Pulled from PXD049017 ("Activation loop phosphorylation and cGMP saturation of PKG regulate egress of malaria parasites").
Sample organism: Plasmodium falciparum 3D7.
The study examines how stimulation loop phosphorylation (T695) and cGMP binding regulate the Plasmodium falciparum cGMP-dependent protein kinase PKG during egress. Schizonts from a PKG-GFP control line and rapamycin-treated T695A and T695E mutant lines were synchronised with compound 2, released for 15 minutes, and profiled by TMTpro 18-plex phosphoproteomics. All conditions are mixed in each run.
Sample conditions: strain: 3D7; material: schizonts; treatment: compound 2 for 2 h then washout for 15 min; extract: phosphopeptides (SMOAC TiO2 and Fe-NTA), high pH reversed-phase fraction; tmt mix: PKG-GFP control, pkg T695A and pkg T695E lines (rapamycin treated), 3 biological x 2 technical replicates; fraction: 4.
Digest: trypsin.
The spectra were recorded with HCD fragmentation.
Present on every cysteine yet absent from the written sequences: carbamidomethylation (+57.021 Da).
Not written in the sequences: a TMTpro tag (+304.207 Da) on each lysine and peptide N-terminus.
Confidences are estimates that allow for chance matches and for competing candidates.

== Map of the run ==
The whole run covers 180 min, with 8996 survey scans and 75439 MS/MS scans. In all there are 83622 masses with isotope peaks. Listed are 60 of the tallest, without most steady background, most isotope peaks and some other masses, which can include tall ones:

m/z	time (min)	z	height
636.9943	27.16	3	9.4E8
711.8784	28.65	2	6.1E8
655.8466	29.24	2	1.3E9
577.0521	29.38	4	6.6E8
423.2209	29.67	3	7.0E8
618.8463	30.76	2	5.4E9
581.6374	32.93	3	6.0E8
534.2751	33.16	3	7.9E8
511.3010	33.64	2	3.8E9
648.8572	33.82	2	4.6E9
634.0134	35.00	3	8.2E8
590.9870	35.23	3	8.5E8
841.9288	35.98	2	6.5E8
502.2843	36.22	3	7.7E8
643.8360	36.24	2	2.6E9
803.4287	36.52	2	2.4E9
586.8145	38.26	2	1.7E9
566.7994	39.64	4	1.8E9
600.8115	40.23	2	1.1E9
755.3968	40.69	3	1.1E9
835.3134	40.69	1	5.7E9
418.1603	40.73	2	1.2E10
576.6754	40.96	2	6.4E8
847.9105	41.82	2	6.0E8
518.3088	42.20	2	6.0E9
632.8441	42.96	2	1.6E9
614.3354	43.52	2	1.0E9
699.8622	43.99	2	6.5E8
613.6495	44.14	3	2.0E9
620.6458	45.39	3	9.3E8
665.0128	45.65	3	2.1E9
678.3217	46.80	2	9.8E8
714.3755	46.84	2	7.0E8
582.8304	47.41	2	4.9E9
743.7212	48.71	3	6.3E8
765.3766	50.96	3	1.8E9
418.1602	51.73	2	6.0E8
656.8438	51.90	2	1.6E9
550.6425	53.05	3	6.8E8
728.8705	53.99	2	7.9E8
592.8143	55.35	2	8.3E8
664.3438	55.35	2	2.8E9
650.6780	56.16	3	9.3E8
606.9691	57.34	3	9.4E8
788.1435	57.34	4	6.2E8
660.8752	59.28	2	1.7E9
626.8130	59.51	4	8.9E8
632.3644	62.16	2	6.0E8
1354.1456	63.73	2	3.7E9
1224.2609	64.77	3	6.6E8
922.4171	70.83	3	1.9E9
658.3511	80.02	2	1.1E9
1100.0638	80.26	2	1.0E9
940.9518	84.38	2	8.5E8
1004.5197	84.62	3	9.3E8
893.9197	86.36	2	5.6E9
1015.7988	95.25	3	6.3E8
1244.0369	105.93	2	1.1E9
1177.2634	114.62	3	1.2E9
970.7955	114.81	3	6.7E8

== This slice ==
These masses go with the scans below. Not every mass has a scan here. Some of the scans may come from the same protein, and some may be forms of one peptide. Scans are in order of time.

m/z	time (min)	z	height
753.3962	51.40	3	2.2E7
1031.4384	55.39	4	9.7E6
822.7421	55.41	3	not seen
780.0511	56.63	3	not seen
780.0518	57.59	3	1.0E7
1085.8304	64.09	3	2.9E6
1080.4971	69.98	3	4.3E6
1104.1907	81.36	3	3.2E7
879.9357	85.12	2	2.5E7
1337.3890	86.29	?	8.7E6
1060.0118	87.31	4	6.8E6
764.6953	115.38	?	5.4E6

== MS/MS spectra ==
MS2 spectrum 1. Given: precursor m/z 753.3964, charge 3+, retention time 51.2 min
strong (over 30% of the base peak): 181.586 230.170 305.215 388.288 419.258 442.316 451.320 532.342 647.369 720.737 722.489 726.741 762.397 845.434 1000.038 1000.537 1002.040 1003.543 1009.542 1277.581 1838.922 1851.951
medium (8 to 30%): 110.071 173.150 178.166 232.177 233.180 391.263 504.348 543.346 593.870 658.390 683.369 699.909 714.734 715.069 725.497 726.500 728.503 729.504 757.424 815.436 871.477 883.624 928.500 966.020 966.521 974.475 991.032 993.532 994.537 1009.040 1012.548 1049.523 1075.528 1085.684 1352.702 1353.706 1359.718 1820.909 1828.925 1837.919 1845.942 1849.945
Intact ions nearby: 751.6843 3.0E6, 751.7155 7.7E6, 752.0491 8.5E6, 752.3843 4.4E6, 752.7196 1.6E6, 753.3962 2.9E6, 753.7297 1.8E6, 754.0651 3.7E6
Rank 1: NIDDT[Phospho]ETSDKK - almost certain
Ions assigned:
tag ion: 305.215
a1+: 391.263
b1+: 419.258
y2++: 442.316
y1+: 451.320
a2+: 504.348
b2+: 532.342
y4++: 543.346
y5++: 593.870
b3+: 647.369
y6++: 658.390
y7-H3PO4++: 699.909
precursor-H3PO4+++: 720.737
y8-H3PO4++: 757.424
b4+: 762.397
b5-H3PO4+: 845.434
y10-H3PO4++: 871.477
y2+: 883.624
b6-H3PO4+: 974.475
b7-H3PO4+: 1075.528
y4+: 1085.684
b9-H3PO4+: 1277.581

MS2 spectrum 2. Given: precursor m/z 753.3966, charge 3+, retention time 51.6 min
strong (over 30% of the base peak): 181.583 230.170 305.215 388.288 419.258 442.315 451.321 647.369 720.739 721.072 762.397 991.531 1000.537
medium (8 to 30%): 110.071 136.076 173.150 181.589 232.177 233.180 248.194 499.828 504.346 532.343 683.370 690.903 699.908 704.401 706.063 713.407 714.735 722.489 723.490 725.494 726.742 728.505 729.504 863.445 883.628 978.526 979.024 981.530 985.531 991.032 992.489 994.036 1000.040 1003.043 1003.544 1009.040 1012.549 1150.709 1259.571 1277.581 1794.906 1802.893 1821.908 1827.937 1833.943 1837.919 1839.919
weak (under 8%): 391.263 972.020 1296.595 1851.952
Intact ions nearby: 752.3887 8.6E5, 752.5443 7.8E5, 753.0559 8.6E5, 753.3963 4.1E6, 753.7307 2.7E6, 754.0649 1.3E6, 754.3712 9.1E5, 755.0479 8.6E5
The same precursor as scan 1 and at about the same time. A modification may sit on another residue here, which would move the fragments between the two sites. The peaks in common include scan 1's b1+, b2+, b3+, b4+, y1+, y2+ and y2++.
Rank 1: NIDDTETS[Phospho]DKK - more likely than not / NIDDTET[Phospho]SDKK - less likely
Positional isomers that this scan does not fully resolve.
Ions assigned, assuming the first:
tag ion: 305.215
a1+: 391.263
b1+: 419.258
y2++: 442.315
y1+: 451.321
y3++: 499.828
a2+: 504.346
b2+: 532.343
b3+: 647.369
y7-H3PO4++: 699.908
precursor-H3PO4+++: 720.739
precursor-H3PO4+++ iso1: 721.072
b4+: 762.397
b5+: 863.445
y2+: 883.628
b6+: 992.489
b9-H3PO4+: 1277.581
y10-H2O+: 1821.908
y10+: 1839.919

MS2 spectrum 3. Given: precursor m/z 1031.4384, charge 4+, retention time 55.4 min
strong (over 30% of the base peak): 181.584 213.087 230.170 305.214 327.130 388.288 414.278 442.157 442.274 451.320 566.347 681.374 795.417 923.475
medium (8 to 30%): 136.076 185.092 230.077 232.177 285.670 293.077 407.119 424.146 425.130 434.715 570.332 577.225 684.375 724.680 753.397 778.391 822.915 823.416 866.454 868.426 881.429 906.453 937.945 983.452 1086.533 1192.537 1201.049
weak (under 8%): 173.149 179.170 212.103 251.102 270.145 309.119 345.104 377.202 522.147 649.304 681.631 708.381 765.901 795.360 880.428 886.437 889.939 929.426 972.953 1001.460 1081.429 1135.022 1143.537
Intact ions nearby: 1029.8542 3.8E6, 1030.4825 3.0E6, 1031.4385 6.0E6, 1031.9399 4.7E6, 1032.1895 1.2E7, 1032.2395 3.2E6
Rank 1: HQNS[Phospho]DDKNDDDS[Phospho]LNDNPDNDYGANDDK - almost certain
Ions assigned:
imm(Y): 136.076
int. PD-CO: 185.092
int. NP: 212.103
int. PD: 213.087
int. ND: 230.077
b2++: 285.670
tag ion: 305.214
int. DNP: 327.130
int. NDD: 345.104
b4-H3PO4++: 377.202
a1+: 414.278
b5-H3PO4++: 434.715
int. DNPD: 442.157
b1+: 442.274
y1+: 451.320
y2+: 566.347
b2+: 570.332
y9-H2O++: 649.304
y3+: 681.374
b3+: 684.375
b7-H3PO4++: 708.381
b4-H3PO4+: 753.397
y4-NH3+: 778.391
y4+: 795.417
b9-H3PO4++: 822.915
b9-H3PO4++ iso1: 823.416
y5+: 866.454
b5-H3PO4+: 868.426
b10-H3PO4++: 880.428
y6-NH3+: 906.453
y6+: 923.475
b11-H3PO4++: 937.945
b6-H3PO4+: 983.452
b6+: 1081.429
y7+: 1086.533

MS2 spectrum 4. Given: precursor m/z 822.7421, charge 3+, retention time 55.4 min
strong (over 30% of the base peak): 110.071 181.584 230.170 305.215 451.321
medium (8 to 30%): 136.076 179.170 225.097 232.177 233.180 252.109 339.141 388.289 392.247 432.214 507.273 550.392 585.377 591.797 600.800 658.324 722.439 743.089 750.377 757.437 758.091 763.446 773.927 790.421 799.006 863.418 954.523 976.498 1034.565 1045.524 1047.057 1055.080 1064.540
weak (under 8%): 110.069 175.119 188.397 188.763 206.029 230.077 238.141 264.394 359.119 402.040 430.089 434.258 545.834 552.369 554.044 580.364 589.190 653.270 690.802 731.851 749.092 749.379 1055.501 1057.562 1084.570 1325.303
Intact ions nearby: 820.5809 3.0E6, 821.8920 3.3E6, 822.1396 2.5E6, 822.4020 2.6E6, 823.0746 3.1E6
Rank 1: SDQNNISHNVS[Phospho]YGDVK with an M+1 precursor - more likely than not / SDQNNIS[Phospho]HNVSYGDVK with an M+1 precursor - less likely
Positional isomers that this scan does not fully resolve.
Ions assigned, assuming the first:
imm(H): 110.071
imm(Y): 136.076
tag ion: 305.215
int. SHN: 339.141
b1+: 392.247
y1+: 451.321
b2+: 507.273
y2+: 550.392
b8-H2O++: 591.797
b8++: 600.800
y4+: 722.439
b4+: 749.379
b4+ iso1: 750.377
b5+: 863.418
y6-H3PO4+: 954.523
b6+: 976.498
b7-H2O+: 1045.524

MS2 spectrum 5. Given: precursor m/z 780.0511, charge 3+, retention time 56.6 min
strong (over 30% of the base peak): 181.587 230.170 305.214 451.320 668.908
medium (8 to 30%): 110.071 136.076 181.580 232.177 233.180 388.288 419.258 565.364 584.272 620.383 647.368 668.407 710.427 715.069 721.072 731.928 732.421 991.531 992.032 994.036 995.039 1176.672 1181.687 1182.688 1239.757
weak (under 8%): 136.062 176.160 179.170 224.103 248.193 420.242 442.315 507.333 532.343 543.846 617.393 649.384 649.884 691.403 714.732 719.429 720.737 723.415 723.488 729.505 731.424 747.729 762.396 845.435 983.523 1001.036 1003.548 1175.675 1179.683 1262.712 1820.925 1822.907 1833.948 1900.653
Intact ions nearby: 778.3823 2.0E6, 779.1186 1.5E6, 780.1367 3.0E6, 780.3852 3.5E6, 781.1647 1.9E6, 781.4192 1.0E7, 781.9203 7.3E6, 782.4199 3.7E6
Rank 1: NIDDT[Phospho]ETS[Phospho]DKK - about even / NIDDT[Phospho]ET[Phospho]SDKK - about even
Positional isomers that this scan does not fully resolve.
Ions assigned, assuming the first:
tag ion: 305.214
b1+: 419.258
y2++: 442.315
y1+: 451.320
b2+: 532.343
b3+: 647.368
y6-H3PO4++: 649.384
y6-H3PO4++ iso1: 649.884
b4+: 762.396
b5-H3PO4+: 845.435

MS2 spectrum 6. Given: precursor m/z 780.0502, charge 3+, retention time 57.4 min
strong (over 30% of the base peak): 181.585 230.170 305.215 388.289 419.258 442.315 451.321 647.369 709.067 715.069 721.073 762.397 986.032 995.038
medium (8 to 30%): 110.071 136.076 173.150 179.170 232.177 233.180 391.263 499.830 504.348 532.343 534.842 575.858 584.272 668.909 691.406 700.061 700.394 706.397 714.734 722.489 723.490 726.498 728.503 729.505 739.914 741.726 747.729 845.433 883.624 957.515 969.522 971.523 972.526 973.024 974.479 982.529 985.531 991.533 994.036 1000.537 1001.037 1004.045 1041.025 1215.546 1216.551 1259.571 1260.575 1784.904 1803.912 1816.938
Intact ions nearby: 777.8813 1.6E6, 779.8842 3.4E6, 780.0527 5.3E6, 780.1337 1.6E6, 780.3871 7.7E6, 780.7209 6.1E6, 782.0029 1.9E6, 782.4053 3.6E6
Against scan 1, this peptide measures about 79.96 Da heavier. Shared peaks include that scan's b1+, b2+, b3+, b4+, y1+, y2+ and y2++.
Rank 1: NIDDT[Phospho]ETS[Phospho]DKK - about even / NIDDT[Phospho]ET[Phospho]SDKK - less likely / NIDDTET[Phospho]S[Phospho]DKK - less likely
Positional isomers that this scan does not fully resolve.
Ions assigned, assuming the first:
tag ion: 305.215
a1+: 391.263
b1+: 419.258
y2++: 442.315
y1+: 451.321
y3++: 499.830
a2+: 504.348
b2+: 532.343
b3+: 647.369
b4+: 762.397
b5-H3PO4+: 845.433
y2+: 883.624
b6-H3PO4+: 974.479

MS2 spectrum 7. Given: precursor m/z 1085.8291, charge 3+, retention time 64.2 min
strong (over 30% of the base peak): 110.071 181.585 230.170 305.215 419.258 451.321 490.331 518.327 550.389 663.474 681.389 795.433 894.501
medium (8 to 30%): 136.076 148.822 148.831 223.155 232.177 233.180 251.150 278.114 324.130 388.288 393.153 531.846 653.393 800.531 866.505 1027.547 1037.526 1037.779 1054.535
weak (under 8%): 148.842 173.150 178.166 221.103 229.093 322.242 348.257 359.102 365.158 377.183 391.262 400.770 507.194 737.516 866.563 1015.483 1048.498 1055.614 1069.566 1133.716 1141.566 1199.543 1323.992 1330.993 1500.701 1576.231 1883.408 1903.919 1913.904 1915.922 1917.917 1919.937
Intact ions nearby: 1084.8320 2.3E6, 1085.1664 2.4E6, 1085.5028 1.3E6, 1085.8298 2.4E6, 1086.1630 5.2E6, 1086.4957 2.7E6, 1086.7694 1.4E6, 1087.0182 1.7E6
Rank 1: NVYNVCSENNM[Oxidation]NDNNS[Phospho]GEHIVK - highly likely
Ions assigned:
imm(H): 110.071
imm(Y): 136.076
int. HI-CO: 223.155
int. NN: 229.093
int. HI: 251.150
int. YN: 278.114
tag ion: 305.215
int. GEH: 324.130
int. VYN: 377.183
a1+: 391.262
y4++: 400.770
b1+: 419.258
y1+: 451.321
a2+: 490.331
b2+: 518.327
y2+: 550.389
a3+: 653.393
y3+: 663.474
b3+: 681.389
b4+: 795.433
y4+: 800.531
a5+: 866.505
b5+: 894.501
b6+: 1054.535
y7-H3PO4+: 1055.614
b7+: 1141.566

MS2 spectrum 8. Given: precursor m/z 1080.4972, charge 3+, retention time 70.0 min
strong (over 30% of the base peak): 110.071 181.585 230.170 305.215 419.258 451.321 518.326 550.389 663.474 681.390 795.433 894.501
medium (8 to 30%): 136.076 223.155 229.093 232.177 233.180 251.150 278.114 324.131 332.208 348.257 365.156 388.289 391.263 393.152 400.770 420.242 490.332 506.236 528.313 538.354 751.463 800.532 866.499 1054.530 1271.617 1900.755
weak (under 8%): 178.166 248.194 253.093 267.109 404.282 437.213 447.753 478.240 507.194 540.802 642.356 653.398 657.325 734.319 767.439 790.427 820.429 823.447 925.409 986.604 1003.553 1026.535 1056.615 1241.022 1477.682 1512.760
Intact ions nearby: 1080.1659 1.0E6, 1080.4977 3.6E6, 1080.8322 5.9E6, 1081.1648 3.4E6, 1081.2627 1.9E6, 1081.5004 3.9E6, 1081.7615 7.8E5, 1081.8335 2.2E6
Relative to scan 7, the neutral mass is about 16.00 Da lighter. Shared peaks include scan 7's b4+, b5+, b6+, y1+, y2+, y3+, y4+ and y4++.
Rank 1: NVYNVCSENNMNDNNS[Phospho]GEHIVK - highly likely
Ions assigned:
imm(H): 110.071
imm(Y): 136.076
int. HI-CO: 223.155
int. NN: 229.093
int. HI: 251.150
int. EH: 267.109
int. YN: 278.114
tag ion: 305.215
int. GEH: 324.131
a1+: 391.263
y4++: 400.770
b1+: 419.258
int. GEHI: 437.213
y1+: 451.321
a2+: 490.332
b2+: 518.326
y7-H3PO4++: 528.313
y2+: 550.389
y9-H3PO4++: 642.356
a3+: 653.398
y3+: 663.474
b3+: 681.390
a4+: 767.439
b4+: 795.433
y4+: 800.532
b5+: 894.501
y6+: 986.604
a6+: 1026.535
b6+: 1054.530

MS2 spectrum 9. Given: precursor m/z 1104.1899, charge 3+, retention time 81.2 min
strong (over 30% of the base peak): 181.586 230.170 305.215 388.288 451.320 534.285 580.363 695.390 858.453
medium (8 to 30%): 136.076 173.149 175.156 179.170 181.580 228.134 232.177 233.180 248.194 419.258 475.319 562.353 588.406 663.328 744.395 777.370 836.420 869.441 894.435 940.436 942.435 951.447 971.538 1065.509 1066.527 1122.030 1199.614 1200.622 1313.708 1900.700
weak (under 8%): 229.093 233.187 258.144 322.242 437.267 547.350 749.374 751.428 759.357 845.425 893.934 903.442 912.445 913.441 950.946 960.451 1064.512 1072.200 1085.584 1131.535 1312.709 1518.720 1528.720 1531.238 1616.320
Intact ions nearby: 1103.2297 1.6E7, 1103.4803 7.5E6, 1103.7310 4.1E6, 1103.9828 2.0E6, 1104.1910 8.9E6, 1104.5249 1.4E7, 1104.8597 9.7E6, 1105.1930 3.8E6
Rank 1: NDENYKNS[Phospho]DDDINNIYDEK - almost certain
Ions assigned:
imm(Y): 136.076
int. IN: 228.134
int. NN: 229.093
tag ion: 305.215
b1+: 419.258
y1+: 451.320
b2+: 534.285
int. KN: 547.350
y2-H2O+: 562.353
y2+: 580.363
b3+: 663.328
y3+: 695.390
a4+: 749.374
b4-H2O+: 759.357
b4+: 777.370
y4+: 858.453
a5+: 912.445
a5+ iso1: 913.441
b5+: 940.436
b11-H3PO4++: 950.946
b11-H3PO4++ iso1: 951.447
y5+: 971.538
b13-H3PO4++: 1064.512
y6+: 1085.584
y7+: 1199.614
y7+ iso1: 1200.622
y8+: 1312.709

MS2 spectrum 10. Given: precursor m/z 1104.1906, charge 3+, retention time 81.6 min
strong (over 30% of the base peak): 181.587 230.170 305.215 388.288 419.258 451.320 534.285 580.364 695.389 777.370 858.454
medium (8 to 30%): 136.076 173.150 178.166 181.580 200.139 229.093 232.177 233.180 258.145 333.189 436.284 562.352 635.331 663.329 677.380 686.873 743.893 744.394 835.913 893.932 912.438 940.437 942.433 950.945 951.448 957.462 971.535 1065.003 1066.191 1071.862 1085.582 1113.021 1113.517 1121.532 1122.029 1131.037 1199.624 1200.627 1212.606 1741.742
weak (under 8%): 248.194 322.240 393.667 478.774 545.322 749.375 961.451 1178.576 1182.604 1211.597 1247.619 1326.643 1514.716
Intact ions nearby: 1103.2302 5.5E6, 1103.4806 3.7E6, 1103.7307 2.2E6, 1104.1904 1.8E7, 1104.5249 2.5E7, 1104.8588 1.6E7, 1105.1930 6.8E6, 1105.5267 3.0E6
Same precursor as scan 9 and at about the same time. Recurring here: that scan's b5+, y1+, y2+, y3+, y4+, y5+, y6+ and y7+.
Rank 1: NDENYKNS[Phospho]DDDINNIYDEK - almost certain
Ions assigned:
imm(Y): 136.076
int. NN: 229.093
tag ion: 305.215
b1+: 419.258
y1+: 451.320
b2+: 534.285
y2-H2O+: 562.352
y2+: 580.364
a3+: 635.331
b3+: 663.329
y3-H2O+: 677.380
b6++: 686.873
y3+: 695.389
b7++: 743.893
b7++ iso1: 744.394
a4+: 749.375
b4+: 777.370
b9-H3PO4++: 835.913
y4+: 858.454
a5+: 912.438
b5+: 940.437
b11-H3PO4++: 950.945
b11-H3PO4++ iso1: 951.448
y5+: 971.535
y6+: 1085.582
b14-H3PO4++: 1121.532
b14-H3PO4++ iso1: 1122.029
y7-NH3+: 1182.604
y7+: 1199.624
y7+ iso1: 1200.627

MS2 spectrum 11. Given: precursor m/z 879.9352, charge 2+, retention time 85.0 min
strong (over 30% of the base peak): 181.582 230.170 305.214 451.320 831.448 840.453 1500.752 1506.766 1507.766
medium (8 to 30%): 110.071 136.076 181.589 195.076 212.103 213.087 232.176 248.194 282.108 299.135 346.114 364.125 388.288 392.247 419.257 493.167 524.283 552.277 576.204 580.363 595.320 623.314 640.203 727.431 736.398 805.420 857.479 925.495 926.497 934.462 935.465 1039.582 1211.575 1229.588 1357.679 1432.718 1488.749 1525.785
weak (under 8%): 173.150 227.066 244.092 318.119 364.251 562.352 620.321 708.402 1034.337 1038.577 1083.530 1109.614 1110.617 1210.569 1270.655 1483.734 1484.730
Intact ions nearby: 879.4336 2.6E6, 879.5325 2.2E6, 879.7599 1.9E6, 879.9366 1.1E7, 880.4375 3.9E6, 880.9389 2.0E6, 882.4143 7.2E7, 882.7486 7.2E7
Rank 1: SCAIS[Phospho]EFEK - almost certain
Ions assigned:
tag ion: 305.214
a1+: 364.251
b1+: 392.247
y1+: 451.320
a2+: 524.283
b2+: 552.277
y2-H2O+: 562.352
y2+: 580.363
a3+: 595.320
b3+: 623.314
a4+: 708.402
y3+: 727.431
b4+: 736.398
b5-H3PO4+: 805.420
y5-H3PO4+: 925.495
y5-H3PO4+ iso1: 926.497
b6-H3PO4+: 934.462
y6-H3PO4+: 1038.577
y7-H3PO4+: 1109.614
y7-H3PO4+ iso1: 1110.617
b8-H3PO4+: 1210.569

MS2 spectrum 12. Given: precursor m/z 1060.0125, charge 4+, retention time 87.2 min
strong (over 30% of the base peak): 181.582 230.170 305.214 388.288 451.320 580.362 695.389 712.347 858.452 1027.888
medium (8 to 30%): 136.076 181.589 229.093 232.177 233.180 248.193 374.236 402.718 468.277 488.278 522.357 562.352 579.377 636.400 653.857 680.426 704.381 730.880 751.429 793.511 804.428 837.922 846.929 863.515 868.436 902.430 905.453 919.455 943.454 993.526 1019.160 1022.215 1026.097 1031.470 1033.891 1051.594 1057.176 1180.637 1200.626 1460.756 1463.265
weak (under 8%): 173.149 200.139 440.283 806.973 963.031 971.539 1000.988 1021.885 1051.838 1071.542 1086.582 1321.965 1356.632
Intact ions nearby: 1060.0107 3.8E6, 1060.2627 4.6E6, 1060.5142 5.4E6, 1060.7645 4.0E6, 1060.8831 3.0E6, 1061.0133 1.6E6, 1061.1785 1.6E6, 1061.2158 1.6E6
Against scan 10, the neutral mass is about 926.47 Da heavier. Shared peaks include that scan's y1+, y2+, y3+, y4+ and y5+. Shifted by that mass: scan 10's b2+ to 1460.756 (b7+ here).
Rank 1: YEDSKNDENYKNS[Phospho]DDDINNIYDEK - more likely than not / YEDSKNDENY[Phospho]KNSDDDINNIYDEK - less likely
Positional isomers that this scan does not fully resolve.
Ions assigned, assuming the first:
imm(Y): 136.076
tag ion: 305.214
a1+: 440.283
y1+: 451.320
b1+: 468.277
y2-H2O+: 562.352
y2+: 580.362
y3+: 695.389
b3+: 712.347
b7++: 730.880
y4+: 858.452
y5+: 971.539
b7+: 1460.756

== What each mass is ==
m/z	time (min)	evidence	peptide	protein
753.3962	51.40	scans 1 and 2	NIDDT[Phospho]ETSDKK	Uncharacterized protein (A0A5K1K9F6)
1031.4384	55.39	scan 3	HQNS[Phospho]DDKNDDDS[Phospho]LNDNPDNDYGANDDK	Uncharacterized protein (A0A5K1K9F6)
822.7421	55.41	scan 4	SDQNNISHNVS[Phospho]YGDVK with an M+1 precursor (site uncertain)	Uncharacterized protein (A0A5K1K9F6)
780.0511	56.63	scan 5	NIDDT[Phospho]ETS[Phospho]DKK (site uncertain)	Uncharacterized protein (A0A5K1K9F6)
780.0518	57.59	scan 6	NIDDT[Phospho]ETS[Phospho]DKK (site uncertain)	Uncharacterized protein (A0A5K1K9F6)
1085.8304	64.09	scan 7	NVYNVCSENNM[Oxidation]NDNNS[Phospho]GEHIVK	Uncharacterized protein (A0A5K1K9F6)
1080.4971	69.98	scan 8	NVYNVCSENNMNDNNS[Phospho]GEHIVK	Uncharacterized protein (A0A5K1K9F6)
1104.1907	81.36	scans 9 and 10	NDENYKNS[Phospho]DDDINNIYDEK	Uncharacterized protein (A0A5K1K9F6)
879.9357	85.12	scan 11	SCAIS[Phospho]EFEK	Uncharacterized protein (A0A5K1K9F6)
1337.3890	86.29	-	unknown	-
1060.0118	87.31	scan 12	YEDSKNDENYKNS[Phospho]DDDINNIYDEK (site uncertain)	Uncharacterized protein (A0A5K1K9F6)
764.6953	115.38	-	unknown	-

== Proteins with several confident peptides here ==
- Scans 1, 2, 3, 4, 5, 6, 7, 8, 9, 10, 11 and 12: 7 peptides of Uncharacterized protein (PF3D7_1345400, A0A5K1K9F6). These scans cover residues 217-267, 644-654, 850-858, 947-962 and 1024-1045 of its 1474 residues.